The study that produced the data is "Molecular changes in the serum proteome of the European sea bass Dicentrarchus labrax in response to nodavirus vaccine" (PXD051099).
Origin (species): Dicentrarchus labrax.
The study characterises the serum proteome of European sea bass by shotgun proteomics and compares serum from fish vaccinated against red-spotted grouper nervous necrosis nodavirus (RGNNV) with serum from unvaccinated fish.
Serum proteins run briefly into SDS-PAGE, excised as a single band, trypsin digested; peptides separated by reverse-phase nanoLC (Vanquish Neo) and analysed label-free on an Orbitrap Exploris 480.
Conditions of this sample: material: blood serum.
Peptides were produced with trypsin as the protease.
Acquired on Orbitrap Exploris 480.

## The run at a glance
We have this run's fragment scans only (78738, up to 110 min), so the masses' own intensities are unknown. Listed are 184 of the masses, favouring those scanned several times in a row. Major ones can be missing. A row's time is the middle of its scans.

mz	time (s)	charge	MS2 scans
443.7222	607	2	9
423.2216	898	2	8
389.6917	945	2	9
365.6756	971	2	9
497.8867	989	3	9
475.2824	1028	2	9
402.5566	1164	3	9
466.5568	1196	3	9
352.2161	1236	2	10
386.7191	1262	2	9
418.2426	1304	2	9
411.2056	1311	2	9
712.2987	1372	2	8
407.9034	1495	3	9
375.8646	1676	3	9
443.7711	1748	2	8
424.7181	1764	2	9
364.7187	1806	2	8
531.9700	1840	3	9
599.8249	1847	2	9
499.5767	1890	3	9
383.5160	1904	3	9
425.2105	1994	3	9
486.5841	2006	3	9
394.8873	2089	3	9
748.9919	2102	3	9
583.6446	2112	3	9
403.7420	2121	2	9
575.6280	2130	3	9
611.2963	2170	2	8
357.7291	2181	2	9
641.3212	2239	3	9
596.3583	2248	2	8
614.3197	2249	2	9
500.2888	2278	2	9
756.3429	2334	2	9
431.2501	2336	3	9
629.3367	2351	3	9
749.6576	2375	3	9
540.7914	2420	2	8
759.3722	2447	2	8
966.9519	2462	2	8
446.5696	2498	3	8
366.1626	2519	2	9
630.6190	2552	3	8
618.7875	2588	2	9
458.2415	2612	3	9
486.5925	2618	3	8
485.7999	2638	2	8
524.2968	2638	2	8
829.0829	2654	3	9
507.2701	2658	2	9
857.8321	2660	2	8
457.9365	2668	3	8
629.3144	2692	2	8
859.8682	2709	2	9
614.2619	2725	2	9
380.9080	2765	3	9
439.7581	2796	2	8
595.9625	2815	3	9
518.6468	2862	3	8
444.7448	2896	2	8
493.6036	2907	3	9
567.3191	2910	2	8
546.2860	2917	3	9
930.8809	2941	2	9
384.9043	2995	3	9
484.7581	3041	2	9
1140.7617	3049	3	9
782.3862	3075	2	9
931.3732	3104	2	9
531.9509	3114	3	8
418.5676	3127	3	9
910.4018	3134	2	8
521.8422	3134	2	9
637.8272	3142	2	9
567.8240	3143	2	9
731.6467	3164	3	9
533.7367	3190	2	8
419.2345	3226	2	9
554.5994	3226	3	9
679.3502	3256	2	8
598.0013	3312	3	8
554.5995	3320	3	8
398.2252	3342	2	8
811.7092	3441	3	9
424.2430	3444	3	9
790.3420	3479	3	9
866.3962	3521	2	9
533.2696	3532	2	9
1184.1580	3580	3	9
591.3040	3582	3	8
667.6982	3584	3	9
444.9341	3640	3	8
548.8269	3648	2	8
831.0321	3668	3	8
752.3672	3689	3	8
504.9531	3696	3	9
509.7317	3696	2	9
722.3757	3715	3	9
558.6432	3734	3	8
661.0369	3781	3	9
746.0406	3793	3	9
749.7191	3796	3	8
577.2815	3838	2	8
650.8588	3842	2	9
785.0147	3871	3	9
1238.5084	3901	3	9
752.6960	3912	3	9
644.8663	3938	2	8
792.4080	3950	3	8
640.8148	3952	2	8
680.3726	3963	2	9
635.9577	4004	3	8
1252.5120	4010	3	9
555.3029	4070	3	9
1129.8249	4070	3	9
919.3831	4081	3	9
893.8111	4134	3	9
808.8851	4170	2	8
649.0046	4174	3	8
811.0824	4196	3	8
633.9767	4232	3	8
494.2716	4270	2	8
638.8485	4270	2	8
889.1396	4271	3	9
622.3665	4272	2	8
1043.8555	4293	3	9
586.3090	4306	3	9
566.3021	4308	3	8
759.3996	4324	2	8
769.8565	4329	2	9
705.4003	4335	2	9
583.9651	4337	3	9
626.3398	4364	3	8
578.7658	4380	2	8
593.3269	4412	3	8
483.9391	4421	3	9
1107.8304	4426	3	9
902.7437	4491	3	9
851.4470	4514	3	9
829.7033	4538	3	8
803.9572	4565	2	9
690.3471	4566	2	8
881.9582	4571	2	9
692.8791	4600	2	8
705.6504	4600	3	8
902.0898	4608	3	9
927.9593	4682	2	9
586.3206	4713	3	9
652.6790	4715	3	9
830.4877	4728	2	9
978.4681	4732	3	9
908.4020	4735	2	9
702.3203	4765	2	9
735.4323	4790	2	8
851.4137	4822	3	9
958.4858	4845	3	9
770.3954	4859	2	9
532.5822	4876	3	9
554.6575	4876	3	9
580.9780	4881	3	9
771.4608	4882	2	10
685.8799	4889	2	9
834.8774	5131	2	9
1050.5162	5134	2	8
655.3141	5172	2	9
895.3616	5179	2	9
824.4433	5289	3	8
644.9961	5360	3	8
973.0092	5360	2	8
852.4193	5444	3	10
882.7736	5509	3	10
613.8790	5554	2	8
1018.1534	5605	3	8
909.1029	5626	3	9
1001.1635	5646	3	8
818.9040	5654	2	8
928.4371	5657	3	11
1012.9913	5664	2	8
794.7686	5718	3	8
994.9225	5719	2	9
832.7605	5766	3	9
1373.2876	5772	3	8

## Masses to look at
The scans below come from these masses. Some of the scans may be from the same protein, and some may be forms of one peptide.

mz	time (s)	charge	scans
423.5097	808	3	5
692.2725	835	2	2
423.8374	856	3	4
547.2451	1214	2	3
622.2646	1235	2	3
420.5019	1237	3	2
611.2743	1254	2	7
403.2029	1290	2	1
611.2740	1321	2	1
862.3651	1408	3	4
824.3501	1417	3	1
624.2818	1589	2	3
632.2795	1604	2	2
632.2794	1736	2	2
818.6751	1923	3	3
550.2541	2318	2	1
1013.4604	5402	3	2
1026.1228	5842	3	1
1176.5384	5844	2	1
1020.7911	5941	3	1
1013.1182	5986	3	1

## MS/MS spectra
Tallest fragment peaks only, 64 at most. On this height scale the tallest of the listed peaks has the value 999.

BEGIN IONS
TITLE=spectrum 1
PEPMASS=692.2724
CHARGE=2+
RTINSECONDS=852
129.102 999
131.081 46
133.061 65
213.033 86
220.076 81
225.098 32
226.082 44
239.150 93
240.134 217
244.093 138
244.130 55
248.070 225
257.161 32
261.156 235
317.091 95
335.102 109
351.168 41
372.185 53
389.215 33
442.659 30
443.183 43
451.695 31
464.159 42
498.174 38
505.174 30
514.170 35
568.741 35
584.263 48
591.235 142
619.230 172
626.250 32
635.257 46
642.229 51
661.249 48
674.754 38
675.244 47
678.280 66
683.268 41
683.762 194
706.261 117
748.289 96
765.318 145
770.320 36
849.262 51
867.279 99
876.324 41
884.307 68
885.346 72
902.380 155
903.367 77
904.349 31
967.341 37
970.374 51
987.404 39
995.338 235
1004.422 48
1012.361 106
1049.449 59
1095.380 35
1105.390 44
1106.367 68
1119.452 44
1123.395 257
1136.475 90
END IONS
Possible sequences:
  SC[Carbamidomethyl]SFHSC[Carbamidomethyl]Q[Deamidated]QKN | 0.98
Fragment assignments: 1123.395 = b9, 995.338 = b8, 261.156 = y2, 248.070 = b2, 683.762 = prec-NH3 2+, 619.230 = b5, 902.380 = y7, 765.318 = y6, 591.235 = a5, 706.261 = b6, 335.102 = b3, 748.289 = y6-NH3, 317.091 = b3-H2O, 1136.475 = y9, 220.076 = a2, 885.346 = y7-NH3, 1106.367 = b9-NH3, 133.061 = y1, 1049.449 = y8, 244.130 = y2-NH3, 372.185 = y3-NH3, 1105.390 = b9-H2O, 1119.452 = y9-NH3, 443.183 = y7-NH3 2+, 464.159 = b4-H2O, 683.268 = prec-H2O 2+, 498.174 = b8 2+, 967.341 = a8, 568.741 = y9 2+, 514.170 = int. HSC[Carbamidomethyl]Q[Deamidated], 389.215 = y3, 257.161 = int. QK, 626.250 = b10 2+, 225.098 = int. HS, 451.695 = y7 2+, 505.174 = int. SC[Carbamidomethyl]Q[Deamidated]Q

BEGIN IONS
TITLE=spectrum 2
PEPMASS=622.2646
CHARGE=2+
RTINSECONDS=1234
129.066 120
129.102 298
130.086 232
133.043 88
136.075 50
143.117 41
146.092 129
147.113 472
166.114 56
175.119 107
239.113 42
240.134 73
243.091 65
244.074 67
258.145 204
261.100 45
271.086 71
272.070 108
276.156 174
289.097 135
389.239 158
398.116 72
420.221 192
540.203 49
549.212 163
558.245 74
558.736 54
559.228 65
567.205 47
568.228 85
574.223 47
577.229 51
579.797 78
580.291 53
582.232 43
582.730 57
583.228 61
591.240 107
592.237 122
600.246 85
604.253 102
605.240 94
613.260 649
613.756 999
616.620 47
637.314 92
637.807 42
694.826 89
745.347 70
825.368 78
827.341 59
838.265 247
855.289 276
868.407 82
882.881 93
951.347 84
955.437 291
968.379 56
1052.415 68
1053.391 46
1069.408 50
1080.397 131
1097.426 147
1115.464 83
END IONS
Possible sequences:
  QC[Carbamidomethyl]SGSTPDLEK + a sodium ion in place of a proton (+21.982 Da) (site open) | 0.90
Fragment assignments: 613.756 = prec-NH3 2+, 613.260 = prec-H2O 2+, 147.113 = y1, 129.102 = y1-H2O, 955.437 = y9, 855.289 = b8, 838.265 = b8-NH3, 130.086 = y1-NH3, 258.145 = y2-H2O, 276.156 = y2, 389.239 = y3, 1097.426 = b10, 289.097 = b2, 1080.397 = b10-NH3, 272.070 = b2-NH3, 133.043 = imm C(cam), 951.347 = b9-NH3, 1115.464 = y10, 868.407 = y8, 558.245 = y10 2+, 271.086 = b2-H2O, 968.379 = b9, 261.100 = a2

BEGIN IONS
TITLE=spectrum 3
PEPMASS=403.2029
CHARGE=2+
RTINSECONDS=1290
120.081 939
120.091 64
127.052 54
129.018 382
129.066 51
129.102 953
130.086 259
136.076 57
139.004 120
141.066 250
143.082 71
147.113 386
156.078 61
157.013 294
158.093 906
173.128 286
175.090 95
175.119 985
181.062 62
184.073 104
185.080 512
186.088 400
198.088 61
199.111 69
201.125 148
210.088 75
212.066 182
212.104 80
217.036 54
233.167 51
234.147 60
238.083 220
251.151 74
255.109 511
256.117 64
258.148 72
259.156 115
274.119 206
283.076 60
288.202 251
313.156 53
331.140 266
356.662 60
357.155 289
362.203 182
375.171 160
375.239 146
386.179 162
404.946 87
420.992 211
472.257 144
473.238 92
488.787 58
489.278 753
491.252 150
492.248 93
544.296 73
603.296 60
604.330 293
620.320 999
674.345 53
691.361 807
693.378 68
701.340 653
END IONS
Possible sequences:
  NAMNSLR | 0.99
Fragment assignments: 620.320 = y5, 175.119 = y1, 158.093 = a2, 691.361 = y6, 489.278 = y4, 186.088 = b2, 288.202 = y2, 375.239 = y3, 472.257 = y4-NH3, 603.296 = y5-NH3

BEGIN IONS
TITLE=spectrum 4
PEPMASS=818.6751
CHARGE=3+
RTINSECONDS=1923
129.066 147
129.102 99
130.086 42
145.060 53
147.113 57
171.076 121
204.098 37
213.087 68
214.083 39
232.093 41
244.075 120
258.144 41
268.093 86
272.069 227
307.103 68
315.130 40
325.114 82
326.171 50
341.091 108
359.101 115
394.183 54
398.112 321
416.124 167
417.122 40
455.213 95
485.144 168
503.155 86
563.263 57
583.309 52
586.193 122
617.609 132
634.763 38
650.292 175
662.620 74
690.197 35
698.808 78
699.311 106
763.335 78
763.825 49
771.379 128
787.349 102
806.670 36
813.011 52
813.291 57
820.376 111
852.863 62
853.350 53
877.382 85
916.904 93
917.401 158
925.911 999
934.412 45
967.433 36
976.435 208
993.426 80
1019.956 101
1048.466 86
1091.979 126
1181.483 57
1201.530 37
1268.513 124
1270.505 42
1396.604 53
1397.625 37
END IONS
Possible sequences:
  [Gln->pyro-Glu]-QC[Carbamidomethyl]SGSTPDLEKSC[Carbamidomethyl]SFHSC[Carbamidomethyl]QQK | 0.99
Fragment assignments: 925.911 = y15 2+, 398.112 = b4-H2O, 272.069 = b2, 976.435 = y16 2+, 650.292 = y5, 485.144 = b5-H2O, 416.124 = b4, 917.401 = y7-NH3, 1091.979 = y19 2+, 1268.513 = y10, 586.193 = b6-H2O, 244.075 = a2, 359.101 = b3, 341.091 = b3-H2O, 699.311 = y18 3+, 787.349 = y6, 1019.956 = y17 2+, 129.102 = y1-H2O, 455.213 = int. PDLE, 916.904 = y15-H2O 2+, 1048.466 = y18 2+, 503.155 = b5, 877.382 = y14 2+, 763.335 = y12 2+, 698.808 = y11 2+, 213.087 = int. PD, 1181.483 = y9, 147.113 = y1, 563.263 = y4, 394.183 = y6 2+, 145.060 = int. SG, 1396.604 = y11, 583.309 = int. PDLEK, 326.171 = int. PDL, 934.412 = y7, 130.086 = y1-NH3, 258.144 = y2-NH3, 232.093 = int. SGS, 214.083 = int. SGS-H2O, 634.763 = y10 2+, 967.433 = y16-H2O 2+

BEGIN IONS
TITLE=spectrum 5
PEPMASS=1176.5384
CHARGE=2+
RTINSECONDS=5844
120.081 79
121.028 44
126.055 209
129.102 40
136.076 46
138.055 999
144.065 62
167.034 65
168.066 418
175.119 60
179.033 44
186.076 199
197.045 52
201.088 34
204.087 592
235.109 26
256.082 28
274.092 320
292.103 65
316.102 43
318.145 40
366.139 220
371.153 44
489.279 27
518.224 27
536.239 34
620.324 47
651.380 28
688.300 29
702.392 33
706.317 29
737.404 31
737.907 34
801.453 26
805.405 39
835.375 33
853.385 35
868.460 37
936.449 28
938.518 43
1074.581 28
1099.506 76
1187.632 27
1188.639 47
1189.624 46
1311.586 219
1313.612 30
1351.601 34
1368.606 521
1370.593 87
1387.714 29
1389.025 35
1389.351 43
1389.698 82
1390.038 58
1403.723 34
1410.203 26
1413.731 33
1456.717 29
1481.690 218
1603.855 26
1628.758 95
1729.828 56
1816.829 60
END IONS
Relative to scan 3, this peptide measures about 1546.67 Da heavier. Shared peaks include scan 3's y1, y4 and y5.
Possible sequences:
  AETSFSTFLGPDYMNAMNSLR | 0.99
Fragment assignments: 1368.606 = y12, 1311.586 = y11, 1481.690 = y13, 1628.758 = y14, 120.081 = imm F, 1099.506 = y9, 175.119 = y1, 1816.829 = y16, 1729.828 = y15, 620.324 = y5, 136.076 = imm Y, 371.153 = b4-H2O, 805.405 = y7, 853.385 = b8-H2O, 536.239 = b5, 201.088 = b2, 936.449 = y8, 518.224 = b5-H2O, 489.279 = y4

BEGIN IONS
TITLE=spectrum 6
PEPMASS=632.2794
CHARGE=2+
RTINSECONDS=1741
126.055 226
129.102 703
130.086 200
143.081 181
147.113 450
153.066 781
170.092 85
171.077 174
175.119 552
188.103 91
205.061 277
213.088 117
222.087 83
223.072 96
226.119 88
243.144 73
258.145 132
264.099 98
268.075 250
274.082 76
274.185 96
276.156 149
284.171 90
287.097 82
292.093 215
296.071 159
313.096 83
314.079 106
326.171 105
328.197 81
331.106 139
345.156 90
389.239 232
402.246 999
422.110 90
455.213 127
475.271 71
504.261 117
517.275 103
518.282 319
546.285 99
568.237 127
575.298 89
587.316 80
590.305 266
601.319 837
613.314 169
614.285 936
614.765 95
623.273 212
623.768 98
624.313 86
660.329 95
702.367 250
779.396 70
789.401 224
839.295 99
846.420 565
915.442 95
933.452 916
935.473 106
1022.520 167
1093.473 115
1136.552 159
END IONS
Against scan 2, the neutral mass is about 20.03 Da heavier. The peaks in common include scan 2's y1, y2 and y3.
Possible sequences:
  [Acetyl]-QC[Carbamidomethyl]SGSTPDLEK | 0.85
  another sequence or form | 0.15
Fragment assignments: 933.452 = y9, 601.319 = y5, 129.102 = y1-H2O, 846.420 = y8, 147.113 = y1, 702.367 = y6, 389.239 = y3, 789.401 = y7, 623.273 = prec-H2O 2+, 130.086 = y1-NH3, 143.081 = a1, 171.077 = b1, 276.156 = y2, 331.106 = b2, 258.145 = y2-H2O, 455.213 = int. PDLE, 504.261 = y4, 1093.473 = y10, 314.079 = b2-NH3, 326.171 = int. PDL, 623.768 = prec-NH3 2+, 915.442 = y9-H2O, 313.096 = b2-H2O

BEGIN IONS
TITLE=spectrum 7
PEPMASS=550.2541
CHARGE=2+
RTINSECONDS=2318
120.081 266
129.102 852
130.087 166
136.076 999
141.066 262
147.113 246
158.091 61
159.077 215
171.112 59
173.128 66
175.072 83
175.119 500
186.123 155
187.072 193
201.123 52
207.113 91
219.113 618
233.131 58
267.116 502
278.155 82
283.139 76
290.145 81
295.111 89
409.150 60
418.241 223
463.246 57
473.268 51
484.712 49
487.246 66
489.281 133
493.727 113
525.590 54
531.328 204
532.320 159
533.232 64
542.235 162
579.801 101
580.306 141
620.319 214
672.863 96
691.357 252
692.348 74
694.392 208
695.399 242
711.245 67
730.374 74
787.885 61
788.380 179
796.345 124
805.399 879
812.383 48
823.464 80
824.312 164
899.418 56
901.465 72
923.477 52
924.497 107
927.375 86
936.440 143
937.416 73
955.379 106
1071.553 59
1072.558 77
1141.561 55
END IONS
Relative to scan 3, the neutral mass is about 294.10 Da heavier. The peaks in common include that scan's y1, y4, y5 and y6.
Possible sequences:
  YMNAMNSLR | 0.99
Fragment assignments: 136.076 = imm Y, 805.399 = y7, 267.116 = a2, 175.119 = y1, 691.357 = y6, 620.319 = y5, 788.380 = y7-NH3, 936.440 = y8, 489.281 = y4, 295.111 = b2, 158.091 = y1-NH3, 409.150 = b3

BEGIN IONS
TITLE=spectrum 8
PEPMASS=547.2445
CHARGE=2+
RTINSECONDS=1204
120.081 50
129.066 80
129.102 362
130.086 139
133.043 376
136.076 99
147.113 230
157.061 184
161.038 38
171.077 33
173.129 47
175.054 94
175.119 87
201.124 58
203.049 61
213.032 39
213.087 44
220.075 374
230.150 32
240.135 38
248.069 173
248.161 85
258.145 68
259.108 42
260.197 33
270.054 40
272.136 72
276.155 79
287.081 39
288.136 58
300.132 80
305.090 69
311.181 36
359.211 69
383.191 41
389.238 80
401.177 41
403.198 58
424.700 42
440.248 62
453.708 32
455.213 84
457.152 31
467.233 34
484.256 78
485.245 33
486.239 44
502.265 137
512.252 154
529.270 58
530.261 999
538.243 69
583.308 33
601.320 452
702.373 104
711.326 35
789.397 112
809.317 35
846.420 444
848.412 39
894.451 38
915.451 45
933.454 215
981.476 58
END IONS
Compared with scan 2, the neutral mass is about 150.04 Da lighter. Shared peaks include scan 2's y1, y2 and y3.
Possible sequences:
  C[Carbamidomethyl]SGSTPDLEK | 0.99
Fragment assignments: 601.320 = y5, 846.420 = y8, 133.043 = a1, 220.075 = a2, 129.102 = y1-H2O, 147.113 = y1, 933.454 = y9, 248.069 = b2, 130.086 = y1-NH3, 789.397 = y7, 702.373 = y6, 455.213 = int. PDLE, 389.238 = y3, 276.155 = y2, 538.243 = prec-H2O 2+, 305.090 = b3, 258.145 = y2-H2O, 915.451 = y9-H2O, 213.087 = int. PD, 287.081 = b3-H2O, 467.233 = y9 2+, 583.308 = y5-H2O

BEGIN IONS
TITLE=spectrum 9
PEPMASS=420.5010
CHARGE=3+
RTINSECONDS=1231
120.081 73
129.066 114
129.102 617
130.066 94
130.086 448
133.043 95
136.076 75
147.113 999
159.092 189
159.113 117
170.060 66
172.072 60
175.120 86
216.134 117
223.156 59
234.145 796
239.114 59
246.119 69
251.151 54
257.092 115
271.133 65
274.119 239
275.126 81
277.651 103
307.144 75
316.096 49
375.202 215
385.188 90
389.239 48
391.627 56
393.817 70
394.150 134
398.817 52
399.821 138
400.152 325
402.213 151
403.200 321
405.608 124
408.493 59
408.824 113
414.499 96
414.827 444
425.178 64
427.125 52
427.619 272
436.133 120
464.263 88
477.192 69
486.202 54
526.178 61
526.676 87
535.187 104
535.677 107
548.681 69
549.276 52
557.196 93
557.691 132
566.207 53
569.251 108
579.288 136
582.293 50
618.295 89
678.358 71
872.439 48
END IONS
Possible sequences:
  QC[Carbamidomethyl]SGSTPDLEK with a calcium ion in place of two protons (+37.947 Da) (unlocalised) | 0.35
  another sequence or form | 0.65
Fragment assignments: 147.113 = y1, 129.102 = y1-H2O, 130.086 = y1-NH3, 414.827 = prec-NH3 3+, 414.499 = prec-H2O 3+, 133.043 = imm C(cam), 130.066 = y2-NH3 2+, 477.192 = y9-H2O 2+, 486.202 = y9 2+, 566.207 = y10 2+, 389.239 = y3

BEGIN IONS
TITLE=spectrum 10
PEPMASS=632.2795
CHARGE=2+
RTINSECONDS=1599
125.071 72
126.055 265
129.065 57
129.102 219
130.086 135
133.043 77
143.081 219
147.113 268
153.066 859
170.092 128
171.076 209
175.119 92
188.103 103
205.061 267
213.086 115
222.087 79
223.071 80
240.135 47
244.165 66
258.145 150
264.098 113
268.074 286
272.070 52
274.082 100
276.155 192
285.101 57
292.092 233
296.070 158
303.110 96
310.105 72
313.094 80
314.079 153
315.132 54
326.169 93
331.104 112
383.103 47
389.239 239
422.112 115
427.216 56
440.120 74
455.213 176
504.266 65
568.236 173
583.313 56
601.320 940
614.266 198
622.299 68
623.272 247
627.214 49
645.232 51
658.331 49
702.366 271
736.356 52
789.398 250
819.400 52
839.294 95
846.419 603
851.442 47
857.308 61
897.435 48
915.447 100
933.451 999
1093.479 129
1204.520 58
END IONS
Same precursor as scan 6, but 2 min earlier. Recurring here: scan 6's y3, y4, y5, y6, y7, y8, y9 and y10.
Possible sequences:
  [Acetyl]-QC[Carbamidomethyl]SGSTPDLEK | 0.80
  another sequence or form | 0.20
Fragment assignments: 933.451 = y9, 601.320 = y5, 846.419 = y8, 702.366 = y6, 147.113 = y1, 789.398 = y7, 623.272 = prec-H2O 2+, 389.239 = y3, 143.081 = a1, 129.102 = y1-H2O, 171.076 = b1, 276.155 = y2, 455.213 = int. PDLE, 314.079 = b2-NH3, 258.145 = y2-H2O, 130.086 = y1-NH3, 1093.479 = y10, 213.086 = int. PD, 331.104 = b2, 915.447 = y9-H2O, 303.110 = a2, 326.169 = int. PDL, 313.094 = b2-H2O, 133.043 = imm C(cam), 504.266 = y4, 857.308 = b8-H2O, 583.313 = y5-H2O, 427.216 = int. TPDL, 645.232 = b6-H2O

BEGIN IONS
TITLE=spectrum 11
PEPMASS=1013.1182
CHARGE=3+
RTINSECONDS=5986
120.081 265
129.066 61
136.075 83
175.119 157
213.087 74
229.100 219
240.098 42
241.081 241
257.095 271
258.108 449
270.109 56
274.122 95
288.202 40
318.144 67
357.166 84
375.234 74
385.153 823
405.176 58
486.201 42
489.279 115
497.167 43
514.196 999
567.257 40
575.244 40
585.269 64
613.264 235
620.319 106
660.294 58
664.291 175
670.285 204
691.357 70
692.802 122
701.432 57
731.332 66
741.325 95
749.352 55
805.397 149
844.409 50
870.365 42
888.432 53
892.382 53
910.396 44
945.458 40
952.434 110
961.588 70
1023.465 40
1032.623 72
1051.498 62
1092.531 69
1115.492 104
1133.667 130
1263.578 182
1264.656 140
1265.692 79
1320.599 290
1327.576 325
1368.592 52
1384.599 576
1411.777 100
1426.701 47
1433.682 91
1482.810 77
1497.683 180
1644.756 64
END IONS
Relative to scan 5, the neutral mass is about 685.27 Da heavier. Shared peaks include that scan's y1, y4, y5 and y7.
Possible sequences:
  C[Pyro-carbamidomethyl]LQEVGAETSFSTFLGPDYM[Oxidation]NAMNSLR | 0.75
  another sequence or form | 0.25
Fragment assignments: 514.196 = b4, 385.153 = b3, 1384.599 = y12, 258.108 = int. QE, 1327.576 = y11, 1320.599 = y12-CH4SO, 257.095 = b2, 120.081 = imm F, 613.264 = b5, 229.100 = a2, 670.285 = b6, 1263.578 = y11-CH4SO, 1497.683 = y13, 664.291 = y11 2+, 175.119 = y1, 805.397 = y7, 692.802 = y12 2+, 489.279 = y4, 952.434 = y8, 620.319 = y5, 1115.492 = y9, 741.325 = b7, 1433.682 = y13-CH4SO, 136.075 = imm Y, 375.234 = y3, 213.087 = int. PD, 691.357 = y6, 1644.756 = y14, 585.269 = a5, 1051.498 = y9-CH4SO, 129.066 = int. GA, 270.109 = int. GPD, 888.432 = y8-CH4SO, 497.167 = b4-NH3, 240.098 = int. QE-H2O, 870.365 = b8, 486.201 = a4, 288.202 = y2

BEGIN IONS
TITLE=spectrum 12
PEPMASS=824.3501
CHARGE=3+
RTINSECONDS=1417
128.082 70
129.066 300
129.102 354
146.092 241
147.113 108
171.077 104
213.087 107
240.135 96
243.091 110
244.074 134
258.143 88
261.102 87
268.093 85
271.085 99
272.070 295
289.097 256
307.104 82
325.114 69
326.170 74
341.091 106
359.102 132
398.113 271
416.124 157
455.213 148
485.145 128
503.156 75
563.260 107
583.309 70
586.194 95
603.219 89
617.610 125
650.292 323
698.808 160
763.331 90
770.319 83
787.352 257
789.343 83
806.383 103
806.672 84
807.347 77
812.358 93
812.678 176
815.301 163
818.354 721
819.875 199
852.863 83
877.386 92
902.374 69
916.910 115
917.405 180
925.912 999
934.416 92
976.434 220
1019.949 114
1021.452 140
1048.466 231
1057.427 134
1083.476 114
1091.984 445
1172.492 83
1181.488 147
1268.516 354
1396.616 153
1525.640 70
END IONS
Relative to scan 4, the neutral mass is about 17.02 Da heavier. The peaks in common include scan 4's y11 2+, y12 2+, y14 2+, y15 2+, y16 2+, y17 2+, y18 2+ and y19 2+. Moved by the same mass: scan 4's b2 to 289.097.
Possible sequences:
  QC[Carbamidomethyl]SGSTPDLEKSC[Carbamidomethyl]SFHSC[Carbamidomethyl]QQK | 0.99
Fragment assignments: 925.912 = y15 2+, 818.354 = prec-H2O 3+, 1091.984 = y19 2+, 129.102 = y1-H2O, 1268.516 = y10, 650.292 = y5, 272.070 = b2-NH3, 787.352 = y6, 289.097 = b2, 1048.466 = y18 2+, 976.434 = y16 2+, 819.875 = y13 2+, 917.405 = y15-H2O 2+ 13C, 815.301 = b8-H2O, 698.808 = y11 2+, 416.124 = b4-NH3, 1396.616 = y11, 455.213 = int. PDLE, 1181.488 = y9, 1021.452 = y8, 1057.427 = b10-H2O, 359.102 = b3-NH3, 916.910 = y15-H2O 2+, 1083.476 = y19-NH3 2+, 1019.949 = y17 2+, 147.113 = y1, 563.260 = y4, 213.087 = int. PD, 271.085 = b2-H2O, 934.416 = y7, 877.386 = y14 2+, 763.331 = y12 2+, 603.219 = b6-H2O, 258.143 = y2-NH3, 261.102 = a2, 770.319 = y6-NH3, 503.156 = b5-NH3, 326.170 = int. PDL, 583.309 = int. PDLEK, 1525.640 = y12, 902.374 = b16-H2O 2+

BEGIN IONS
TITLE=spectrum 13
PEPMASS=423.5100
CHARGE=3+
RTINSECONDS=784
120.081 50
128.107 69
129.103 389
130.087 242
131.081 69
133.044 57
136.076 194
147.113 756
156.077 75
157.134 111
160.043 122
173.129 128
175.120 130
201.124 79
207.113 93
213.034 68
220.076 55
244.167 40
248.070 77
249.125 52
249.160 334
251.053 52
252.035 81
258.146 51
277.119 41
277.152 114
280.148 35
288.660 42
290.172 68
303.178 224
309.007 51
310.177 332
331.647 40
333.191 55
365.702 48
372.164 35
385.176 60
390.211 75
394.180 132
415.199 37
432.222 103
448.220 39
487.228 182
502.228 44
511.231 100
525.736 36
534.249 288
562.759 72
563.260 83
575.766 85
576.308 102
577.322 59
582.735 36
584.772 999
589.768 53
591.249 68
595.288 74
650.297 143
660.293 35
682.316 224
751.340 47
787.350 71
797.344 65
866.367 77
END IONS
Against scan 12, the neutral mass is about 1202.52 Da lighter. Shared peaks include scan 12's y1, y4, y5 and y6.
Possible sequences:
  SC[Carbamidomethyl]SFHSC[Carbamidomethyl]QQK | 0.99
Fragment assignments: 147.113 = y1, 129.103 = y1-H2O, 130.087 = y1-NH3, 650.297 = y5, 394.180 = y6 2+, 511.231 = y8 2+, 563.260 = y4, 248.070 = b2, 787.350 = y6, 591.249 = y9 2+, 385.176 = y6-H2O 2+, 133.044 = imm C(cam), 220.076 = a2, 258.146 = y2-NH3, 120.081 = imm F, 502.228 = y8-H2O 2+, 582.735 = y9-NH3 2+
Looks chimeric with: VTNRDSYEQR/3 at m/z 423.21, with 175.120 = y1, 201.124 = b2, 303.178 = y2, 432.222 = y3, 595.288 = y4, 682.316 = y5, 797.344 = y6

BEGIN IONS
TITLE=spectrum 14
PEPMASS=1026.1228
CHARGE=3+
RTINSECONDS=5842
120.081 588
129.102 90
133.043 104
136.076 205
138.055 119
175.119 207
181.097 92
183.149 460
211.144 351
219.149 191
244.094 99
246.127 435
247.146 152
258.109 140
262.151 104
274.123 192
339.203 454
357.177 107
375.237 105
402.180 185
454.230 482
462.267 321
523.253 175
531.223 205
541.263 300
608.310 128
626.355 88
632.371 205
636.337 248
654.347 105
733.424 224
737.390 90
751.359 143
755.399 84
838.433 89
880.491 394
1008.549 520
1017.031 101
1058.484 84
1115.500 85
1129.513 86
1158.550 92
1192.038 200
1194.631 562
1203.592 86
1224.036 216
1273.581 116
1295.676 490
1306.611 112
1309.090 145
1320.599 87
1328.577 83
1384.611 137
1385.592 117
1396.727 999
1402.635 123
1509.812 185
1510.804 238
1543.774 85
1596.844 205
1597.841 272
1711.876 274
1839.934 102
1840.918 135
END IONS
Possible sequences:
  C[Carbamidomethyl]LQEVGAETSFSTFLGPDYM[Oxidation]NAMNSLR with a sodium ion in place of a proton (+21.982 Da); the site is not settled | 0.25
  C[Carbamidomethyl]LQEVGAETSFSTFLGPDYMNAM[Oxidation]NSLR + a sodium ion in place of a proton (+21.982 Da) (site open) | 0.15
  another sequence or form | 0.60
Localization is not certain.
Fragment assignments for the first candidate: 120.081 = imm F, 246.127 = a2, 1224.036 = y22 2+, 175.119 = y1, 136.076 = imm Y, 531.223 = b4, 1192.038 = y22-CH4SO 2+, 274.123 = b2, 402.180 = b3, 1384.611 = y12, 1273.581 = y23 2+, 357.177 = int. QEV, 375.237 = y3, 133.043 = a1, 1320.599 = y12-CH4SO, 1115.500 = y9

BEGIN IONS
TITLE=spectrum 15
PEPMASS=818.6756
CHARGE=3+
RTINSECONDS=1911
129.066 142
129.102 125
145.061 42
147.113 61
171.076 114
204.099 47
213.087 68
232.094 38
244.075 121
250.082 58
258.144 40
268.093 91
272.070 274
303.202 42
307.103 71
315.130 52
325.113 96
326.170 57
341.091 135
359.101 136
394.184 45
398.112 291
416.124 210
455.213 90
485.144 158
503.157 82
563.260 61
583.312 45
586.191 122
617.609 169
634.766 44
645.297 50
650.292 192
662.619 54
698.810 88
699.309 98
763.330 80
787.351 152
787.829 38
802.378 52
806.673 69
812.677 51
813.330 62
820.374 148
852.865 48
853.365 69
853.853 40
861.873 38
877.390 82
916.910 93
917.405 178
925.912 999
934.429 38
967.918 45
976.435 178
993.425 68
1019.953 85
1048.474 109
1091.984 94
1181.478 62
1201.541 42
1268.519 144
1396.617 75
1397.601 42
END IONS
Same precursor as scan 4 and at about the same time. The peaks in common include that scan's y12 2+, y14 2+, y15 2+, y16 2+, y17 2+, y18 2+, y18 3+ and y19 2+.
Possible sequences:
  [Gln->pyro-Glu]-QC[Carbamidomethyl]SGSTPDLEKSC[Carbamidomethyl]SFHSC[Carbamidomethyl]QQK | 0.99
Fragment assignments: 925.912 = y15 2+, 398.112 = b4-H2O, 272.070 = b2, 416.124 = b4, 650.292 = y5, 917.405 = y7-NH3, 976.435 = y16 2+, 485.144 = b5-H2O, 787.351 = y6, 1268.519 = y10, 359.101 = b3, 341.091 = b3-H2O, 129.102 = y1-H2O, 586.191 = b6-H2O, 244.075 = a2, 1048.474 = y18 2+, 699.309 = y18 3+, 1091.984 = y19 2+, 916.910 = y15-H2O 2+, 455.213 = int. PDLE, 698.810 = y11 2+, 1019.953 = y17 2+, 503.157 = b5, 877.390 = y14 2+, 763.330 = y12 2+, 1396.617 = y11, 213.087 = int. PD, 1181.478 = y9, 147.113 = y1, 563.260 = y4, 326.170 = int. PDL, 812.677 = prec-H2O 3+, 967.918 = y16-NH3 2+, 394.184 = y6 2+, 583.312 = int. PDLEK, 634.766 = y10 2+, 145.061 = int. SG, 258.144 = y2-NH3, 934.429 = y7, 232.094 = int. SGS

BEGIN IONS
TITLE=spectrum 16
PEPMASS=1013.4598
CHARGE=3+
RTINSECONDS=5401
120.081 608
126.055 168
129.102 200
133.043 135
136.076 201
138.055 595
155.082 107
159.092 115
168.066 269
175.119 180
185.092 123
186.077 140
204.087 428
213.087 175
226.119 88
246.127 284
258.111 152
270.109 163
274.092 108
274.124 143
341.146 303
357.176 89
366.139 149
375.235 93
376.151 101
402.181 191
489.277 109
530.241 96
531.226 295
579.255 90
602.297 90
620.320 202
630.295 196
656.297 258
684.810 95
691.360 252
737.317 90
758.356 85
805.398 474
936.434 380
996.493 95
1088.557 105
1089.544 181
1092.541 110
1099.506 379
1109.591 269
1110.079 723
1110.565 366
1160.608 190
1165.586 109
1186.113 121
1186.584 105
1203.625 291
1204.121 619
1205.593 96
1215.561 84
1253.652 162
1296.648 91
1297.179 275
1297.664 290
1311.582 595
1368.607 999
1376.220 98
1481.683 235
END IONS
Against scan 5, the neutral mass is about 686.30 Da heavier. Shared peaks include that scan's y4, y5, y7, y8, y9, y11, y12 and y13.
Possible sequences:
  C[Carbamidomethyl]LQEVGAETSFSTFLGPDYMNAMNSLR | 0.99
Fragment assignments: 1368.607 = y12, 120.081 = imm F, 1311.582 = y11, 805.398 = y7, 936.434 = y8, 1099.506 = y9, 531.226 = b4, 246.127 = a2, 656.297 = y11 2+, 691.360 = y6, 1481.683 = y13, 620.320 = y5, 136.076 = imm Y, 630.295 = b5, 402.181 = b3, 175.119 = y1, 213.087 = int. PD, 270.109 = int. GPD, 258.111 = int. QE, 274.124 = b2, 133.043 = a1, 185.092 = int. PD-CO, 489.277 = y4, 155.082 = int. GP, 376.151 = int. PDY, 684.810 = y12 2+, 375.235 = y3, 602.297 = y5-H2O, 357.176 = int. QEV, 758.356 = b7

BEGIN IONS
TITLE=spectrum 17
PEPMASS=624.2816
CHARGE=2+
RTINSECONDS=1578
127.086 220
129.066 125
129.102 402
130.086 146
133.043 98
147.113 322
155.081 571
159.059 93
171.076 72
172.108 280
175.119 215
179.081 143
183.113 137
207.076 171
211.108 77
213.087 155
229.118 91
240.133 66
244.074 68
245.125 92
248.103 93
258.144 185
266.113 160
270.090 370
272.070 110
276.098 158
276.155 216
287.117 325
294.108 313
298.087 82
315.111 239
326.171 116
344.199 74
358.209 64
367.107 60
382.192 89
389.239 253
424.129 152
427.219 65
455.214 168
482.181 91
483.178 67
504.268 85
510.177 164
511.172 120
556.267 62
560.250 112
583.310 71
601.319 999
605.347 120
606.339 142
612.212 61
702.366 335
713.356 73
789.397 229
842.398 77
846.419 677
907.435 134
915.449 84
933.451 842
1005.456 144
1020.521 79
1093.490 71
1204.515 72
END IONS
Against scan 2, this peptide measures about 4.03 Da heavier. Recurring here: scan 2's y1, y2 and y3.
Possible sequences:
  [Delta:H(2)C(2)]-QC[Carbamidomethyl]SGSTPDLEK | 0.90
Fragment assignments: 601.319 = y5, 933.451 = y9, 846.419 = y8, 155.081 = b1, 129.102 = y1-H2O, 702.366 = y6, 287.117 = a2, 147.113 = y1, 389.239 = y3, 315.111 = b2, 789.397 = y7, 127.086 = a1, 276.155 = y2, 258.144 = y2-H2O, 455.214 = int. PDLE, 213.087 = int. PD, 130.086 = y1-NH3, 326.171 = int. PDL, 133.043 = imm C(cam), 229.118 = int. DL, 504.268 = y4, 915.449 = y9-H2O, 298.087 = b2-NH3, 1093.490 = y10, 583.310 = y5-H2O, 427.219 = int. TPDL

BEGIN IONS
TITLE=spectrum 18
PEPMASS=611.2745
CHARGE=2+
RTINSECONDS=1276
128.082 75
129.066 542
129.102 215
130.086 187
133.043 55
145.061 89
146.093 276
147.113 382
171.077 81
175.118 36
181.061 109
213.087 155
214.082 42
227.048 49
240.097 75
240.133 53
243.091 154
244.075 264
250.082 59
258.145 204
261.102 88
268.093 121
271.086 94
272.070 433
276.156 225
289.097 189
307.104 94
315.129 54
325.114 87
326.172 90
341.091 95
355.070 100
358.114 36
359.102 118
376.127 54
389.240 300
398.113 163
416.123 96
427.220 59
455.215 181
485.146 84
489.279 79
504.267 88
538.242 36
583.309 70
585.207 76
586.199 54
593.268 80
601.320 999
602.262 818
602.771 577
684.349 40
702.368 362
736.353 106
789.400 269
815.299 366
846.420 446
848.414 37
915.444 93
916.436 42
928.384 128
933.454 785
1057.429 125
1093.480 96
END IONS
Relative to scan 2, the neutral mass is about 21.98 Da lighter. Recurring here: that scan's b2, y1, y2 and y3. Moved by the same mass: that scan's y8 to 846.420, y9 to 933.454, y10 to 1093.480.
Possible sequences:
  QC[Carbamidomethyl]SGSTPDLEK | 0.99
Fragment assignments: 601.320 = y5, 933.454 = y9, 846.420 = y8, 272.070 = b2-NH3, 147.113 = y1, 815.299 = b8-H2O, 702.368 = y6, 389.240 = y3, 789.400 = y7, 276.156 = y2, 129.102 = y1-H2O, 258.145 = y2-H2O, 289.097 = b2, 130.086 = y1-NH3, 455.215 = int. PDLE, 213.087 = int. PD, 928.384 = b9-H2O, 1057.429 = b10-H2O, 359.102 = b3-NH3, 416.123 = b4-NH3, 1093.480 = y10, 271.086 = b2-H2O, 915.444 = y9-H2O, 326.172 = int. PDL, 145.061 = int. SG, 261.102 = a2, 504.267 = y4, 583.309 = y5-H2O, 427.220 = int. TPDL, 133.043 = imm C(cam), 376.127 = b3, 358.114 = b3-H2O, 538.242 = y10-H2O 2+

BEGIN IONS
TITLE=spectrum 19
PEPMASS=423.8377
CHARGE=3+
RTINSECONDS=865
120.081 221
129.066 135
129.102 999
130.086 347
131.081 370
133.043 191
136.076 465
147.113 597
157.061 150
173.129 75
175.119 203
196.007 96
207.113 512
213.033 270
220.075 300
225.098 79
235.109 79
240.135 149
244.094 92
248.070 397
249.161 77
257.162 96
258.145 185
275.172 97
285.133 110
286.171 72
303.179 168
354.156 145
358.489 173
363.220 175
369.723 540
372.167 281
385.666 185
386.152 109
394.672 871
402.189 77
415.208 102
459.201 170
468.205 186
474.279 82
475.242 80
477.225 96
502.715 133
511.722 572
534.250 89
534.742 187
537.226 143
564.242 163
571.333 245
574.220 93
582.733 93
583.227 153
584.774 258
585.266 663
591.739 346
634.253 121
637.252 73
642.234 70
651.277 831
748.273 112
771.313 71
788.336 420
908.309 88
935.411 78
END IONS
Against scan 13, the neutral mass is about 0.98 Da heavier. Shared peaks include scan 13's b2 and y1. Moved by the same mass, divided by the ion's charge: that scan's y4 to 564.242, y5 to 651.277, y6 to 788.336, y6 2+ to 394.672, y8 2+ to 511.722.
Possible sequences:
  SC[Carbamidomethyl]SFHSC[Carbamidomethyl]Q[Deamidated]QK | 0.98
Fragment assignments: 129.102 = y1-H2O, 394.672 = y6 2+, 651.277 = y5, 147.113 = y1, 511.722 = y8 2+, 207.113 = int. SF-CO, 788.336 = y6, 248.070 = b2, 130.086 = y1-NH3, 591.739 = y9 2+, 220.075 = a2, 372.167 = int. SFH, 120.081 = imm F, 133.043 = imm C(cam), 468.205 = y7 2+, 385.666 = y6-H2O 2+, 258.145 = y2-NH3, 459.201 = y7-H2O 2+, 564.242 = y4, 583.227 = y9-NH3 2+, 354.156 = int. SFH-H2O, 502.715 = y8-H2O 2+, 634.253 = y5-NH3, 285.133 = int. FH, 275.172 = y2, 257.162 = y2-H2O, 582.733 = y9-H2O 2+, 235.109 = int. SF, 225.098 = int. HS, 935.411 = y7, 771.313 = y6-NH3

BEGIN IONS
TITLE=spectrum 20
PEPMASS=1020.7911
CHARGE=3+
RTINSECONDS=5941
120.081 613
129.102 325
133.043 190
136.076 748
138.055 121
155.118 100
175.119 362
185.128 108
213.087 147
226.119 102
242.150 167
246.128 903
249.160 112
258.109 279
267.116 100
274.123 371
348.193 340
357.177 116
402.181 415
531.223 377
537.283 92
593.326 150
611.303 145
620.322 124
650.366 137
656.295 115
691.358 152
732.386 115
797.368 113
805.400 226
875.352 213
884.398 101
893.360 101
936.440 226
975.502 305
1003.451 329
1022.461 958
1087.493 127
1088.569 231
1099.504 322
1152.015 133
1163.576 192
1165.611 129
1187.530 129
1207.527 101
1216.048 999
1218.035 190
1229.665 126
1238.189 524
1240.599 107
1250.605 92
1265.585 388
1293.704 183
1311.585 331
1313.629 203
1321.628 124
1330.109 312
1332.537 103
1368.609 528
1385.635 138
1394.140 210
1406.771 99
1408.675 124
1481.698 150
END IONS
Relative to scan 16, the neutral mass is about 21.99 Da heavier. Recurring here: scan 16's y6, y7, y8, y9, y11, y11 2+, y12 and y13.
Possible sequences:
  C[Carbamidomethyl]LQEVGAETSFSTFLGPDYMNAMNSLR, carrying a sodium ion in place of a proton (+21.982 Da) at an undetermined site | 0.90
Fragment assignments: 1216.048 = y22 2+, 246.128 = a2, 136.076 = imm Y, 120.081 = imm F, 1368.609 = y12, 402.181 = b3, 1265.585 = y23 2+, 531.223 = b4, 274.123 = b2, 175.119 = y1, 1311.585 = y11, 1099.504 = y9, 1330.109 = y24 2+, 258.109 = int. QE, 936.440 = y8, 805.400 = y7, 1394.140 = y25 2+, 133.043 = a1, 242.150 = int. LQ, 691.358 = y6, 1481.698 = y13, 213.087 = int. PD, 1152.015 = y20 2+, 1187.530 = y21 2+, 620.322 = y5, 357.177 = int. QEV, 656.295 = y11 2+, 1207.527 = y22-NH3 2+

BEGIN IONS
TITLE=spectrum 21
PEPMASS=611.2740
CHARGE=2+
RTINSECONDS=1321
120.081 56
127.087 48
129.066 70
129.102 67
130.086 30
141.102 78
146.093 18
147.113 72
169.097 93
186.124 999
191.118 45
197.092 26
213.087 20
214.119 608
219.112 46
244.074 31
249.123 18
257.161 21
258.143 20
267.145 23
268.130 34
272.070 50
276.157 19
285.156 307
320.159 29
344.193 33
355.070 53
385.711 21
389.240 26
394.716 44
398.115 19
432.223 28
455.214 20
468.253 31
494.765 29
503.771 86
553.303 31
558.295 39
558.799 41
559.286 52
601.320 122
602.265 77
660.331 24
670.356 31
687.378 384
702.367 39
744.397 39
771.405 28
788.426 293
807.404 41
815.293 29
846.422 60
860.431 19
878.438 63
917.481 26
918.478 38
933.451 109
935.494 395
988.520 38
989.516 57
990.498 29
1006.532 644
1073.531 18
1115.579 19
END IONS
The same precursor as scan 18. Recurring here: scan 18's y1, y2, y3, y5, y6, y8 and y9.
Possible sequences:
  QC[Carbamidomethyl]SGSTPDLEK | 0.90
Fragment assignments: 601.320 = y5, 933.451 = y9, 602.265 = prec-H2O 2+, 147.113 = y1, 129.102 = y1-H2O, 846.422 = y8, 272.070 = b2-NH3, 702.367 = y6, 130.086 = y1-NH3, 815.293 = b8-H2O, 389.240 = y3, 258.143 = y2-H2O, 276.157 = y2

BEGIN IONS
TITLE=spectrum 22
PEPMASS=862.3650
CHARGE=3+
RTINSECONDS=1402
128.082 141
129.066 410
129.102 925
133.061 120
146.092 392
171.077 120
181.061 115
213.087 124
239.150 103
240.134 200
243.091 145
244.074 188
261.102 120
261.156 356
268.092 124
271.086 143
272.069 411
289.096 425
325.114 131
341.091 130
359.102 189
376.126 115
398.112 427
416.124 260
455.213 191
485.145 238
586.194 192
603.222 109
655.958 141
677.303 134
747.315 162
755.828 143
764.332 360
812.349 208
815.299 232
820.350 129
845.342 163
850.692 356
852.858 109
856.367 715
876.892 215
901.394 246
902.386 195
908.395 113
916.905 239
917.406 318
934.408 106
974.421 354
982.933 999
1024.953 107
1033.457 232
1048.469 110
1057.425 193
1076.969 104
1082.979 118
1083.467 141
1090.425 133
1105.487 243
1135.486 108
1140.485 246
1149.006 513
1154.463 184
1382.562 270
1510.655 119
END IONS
Against scan 12, this peptide measures about 114.04 Da heavier. Recurring here: scan 12's b2. Moved by the same mass: scan 12's y1 to 261.156 (y2 here), y4 to 677.303 (y5 here), y5 to 764.332 (y6 here), y6 to 901.394 (y7 here), y7 to 1048.469 (y8 here).
Possible sequences:
  QC[Carbamidomethyl]SGSTPDLEKSC[Carbamidomethyl]SFHSC[Carbamidomethyl]QQKN | 0.99
Fragment assignments: 982.933 = y16 2+, 856.367 = prec-H2O 3+, 1149.006 = y20 2+, 289.096 = b2, 272.069 = b2-NH3, 764.332 = y6, 261.156 = y2, 974.421 = y16-NH3 2+, 1382.562 = y11, 416.124 = b4-NH3, 1140.485 = y20-NH3 2+, 901.394 = y7, 1105.487 = y19 2+, 1033.457 = y17 2+, 815.299 = b8-H2O, 876.892 = y14 2+, 1057.425 = b10-H2O, 455.213 = int. PDLE, 359.102 = b3-NH3, 1154.463 = b20-NH3 2+, 747.315 = y6-NH3, 271.086 = b2-H2O, 755.828 = y12 2+, 677.303 = y5, 1090.425 = b19-NH3 2+, 820.350 = y13 2+, 213.087 = int. PD, 261.102 = a2, 133.061 = y1, 1510.655 = y12, 376.126 = b3, 1048.469 = y8, 603.222 = b6-H2O, 1135.486 = y9, 1024.953 = y17-NH3 2+, 934.408 = y15 2+, 1076.969 = y18 2+

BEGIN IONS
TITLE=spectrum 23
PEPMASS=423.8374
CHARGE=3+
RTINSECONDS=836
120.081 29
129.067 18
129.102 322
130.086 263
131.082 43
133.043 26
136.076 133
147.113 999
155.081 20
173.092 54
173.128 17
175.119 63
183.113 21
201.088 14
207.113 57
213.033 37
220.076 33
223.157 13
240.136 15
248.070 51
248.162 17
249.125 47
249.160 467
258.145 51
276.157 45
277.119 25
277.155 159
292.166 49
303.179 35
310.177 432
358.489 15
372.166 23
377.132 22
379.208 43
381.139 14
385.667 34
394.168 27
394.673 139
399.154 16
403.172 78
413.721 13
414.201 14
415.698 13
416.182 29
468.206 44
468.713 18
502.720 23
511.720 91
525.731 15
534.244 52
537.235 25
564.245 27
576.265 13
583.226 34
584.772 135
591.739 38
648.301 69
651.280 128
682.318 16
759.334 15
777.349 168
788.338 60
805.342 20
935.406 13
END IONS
Same precursor as scan 19 and at about the same time. A modification may sit on another residue here, which would move the fragments between the two sites. Recurring here: scan 19's y4, y5, y6, y6 2+, y7, y7 2+, y8 2+ and y9 2+.
Possible sequences:
  SC[Carbamidomethyl]SFHSC[Carbamidomethyl]QQ[Deamidated]K | 0.95
Fragment assignments: 147.113 = y1, 129.102 = y1-H2O, 130.086 = y1-NH3, 394.673 = y6 2+, 651.280 = y5, 511.720 = y8 2+, 788.338 = y6, 258.145 = y2-H2O, 248.070 = b2, 276.157 = y2, 468.206 = y7 2+, 591.739 = y9 2+, 583.226 = y9-NH3 2+, 385.667 = y6-H2O 2+, 220.076 = a2, 120.081 = imm F, 564.245 = y4, 133.043 = imm C(cam), 372.166 = int. SFH, 502.720 = y8-H2O 2+, 935.406 = y7

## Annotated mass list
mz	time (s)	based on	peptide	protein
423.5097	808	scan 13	SC[Carbamidomethyl]SFHSC[Carbamidomethyl]QQK	Serotransferrin (A0A8C4EEN9)
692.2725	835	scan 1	SC[Carbamidomethyl]SFHSC[Carbamidomethyl]Q[Deamidated]QKN	Serotransferrin (A0A8C4EEN9)
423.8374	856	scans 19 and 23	SC[Carbamidomethyl]SFHSC[Carbamidomethyl]Q[Deamidated]QK	Serotransferrin (A0A8C4EEN9)
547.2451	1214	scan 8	C[Carbamidomethyl]SGSTPDLEK	Serotransferrin (A0A8C4EEN9)
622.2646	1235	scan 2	QC[Carbamidomethyl]SGSTPDLEK plus a sodium ion in place of a proton (+21.982 Da), site not determined	Serotransferrin (A0A8C4EEN9)
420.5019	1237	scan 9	QC[Carbamidomethyl]SGSTPDLEK plus a calcium ion in place of two protons (+37.947 Da), site not determined (only a guess)	Serotransferrin (A0A8C4EEN9), if the peptide is right
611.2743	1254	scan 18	QC[Carbamidomethyl]SGSTPDLEK	Serotransferrin (A0A8C4EEN9)
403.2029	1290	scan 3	NAMNSLR	Serotransferrin (A0A8C4EEN9)
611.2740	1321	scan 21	QC[Carbamidomethyl]SGSTPDLEK	Serotransferrin (A0A8C4EEN9)
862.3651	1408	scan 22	QC[Carbamidomethyl]SGSTPDLEKSC[Carbamidomethyl]SFHSC[Carbamidomethyl]QQKN	Serotransferrin (A0A8C4EEN9)
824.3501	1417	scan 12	QC[Carbamidomethyl]SGSTPDLEKSC[Carbamidomethyl]SFHSC[Carbamidomethyl]QQK	Serotransferrin (A0A8C4EEN9)
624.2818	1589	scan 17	[Delta:H(2)C(2)]-QC[Carbamidomethyl]SGSTPDLEK	Serotransferrin (A0A8C4EEN9)
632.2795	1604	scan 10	[Acetyl]-QC[Carbamidomethyl]SGSTPDLEK (uncertain)	Serotransferrin (A0A8C4EEN9), if the peptide is right
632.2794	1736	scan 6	[Acetyl]-QC[Carbamidomethyl]SGSTPDLEK	Serotransferrin (A0A8C4EEN9)
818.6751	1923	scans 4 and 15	[Gln->pyro-Glu]-QC[Carbamidomethyl]SGSTPDLEKSC[Carbamidomethyl]SFHSC[Carbamidomethyl]QQK	Serotransferrin (A0A8C4EEN9)
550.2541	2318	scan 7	YMNAMNSLR	Serotransferrin (A0A8C4EEN9)
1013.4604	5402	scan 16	C[Carbamidomethyl]LQEVGAETSFSTFLGPDYMNAMNSLR	Serotransferrin (A0A8C4EEN9)
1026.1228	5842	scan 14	C[Carbamidomethyl]LQEVGAETSFSTFLGPDYM[Oxidation]NAMNSLR with a sodium ion in place of a proton (+21.982 Da); the site is not settled (only a guess)	Serotransferrin (A0A8C4EEN9), if the peptide is right
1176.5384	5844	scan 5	AETSFSTFLGPDYMNAMNSLR	Serotransferrin (A0A8C4EEN9)
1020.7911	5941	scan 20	C[Carbamidomethyl]LQEVGAETSFSTFLGPDYMNAMNSLR and a sodium ion in place of a proton (+21.982 Da), position not fixed by the fragments	Serotransferrin (A0A8C4EEN9)
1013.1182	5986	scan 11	C[Pyro-carbamidomethyl]LQEVGAETSFSTFLGPDYM[Oxidation]NAMNSLR (uncertain)	Serotransferrin (A0A8C4EEN9), if the peptide is right

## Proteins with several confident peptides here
- Scans 1, 2, 3, 4, 5, 6, 7, 8, 12, 13, 15, 16, 17, 18, 19, 20, 21, 22 and 23: 10 peptides of Serotransferrin (A0A8C4EEN9). These scans cover residues 637-685 of its 685 residues. Scans 9, 10, 11 and 14 may belong here too.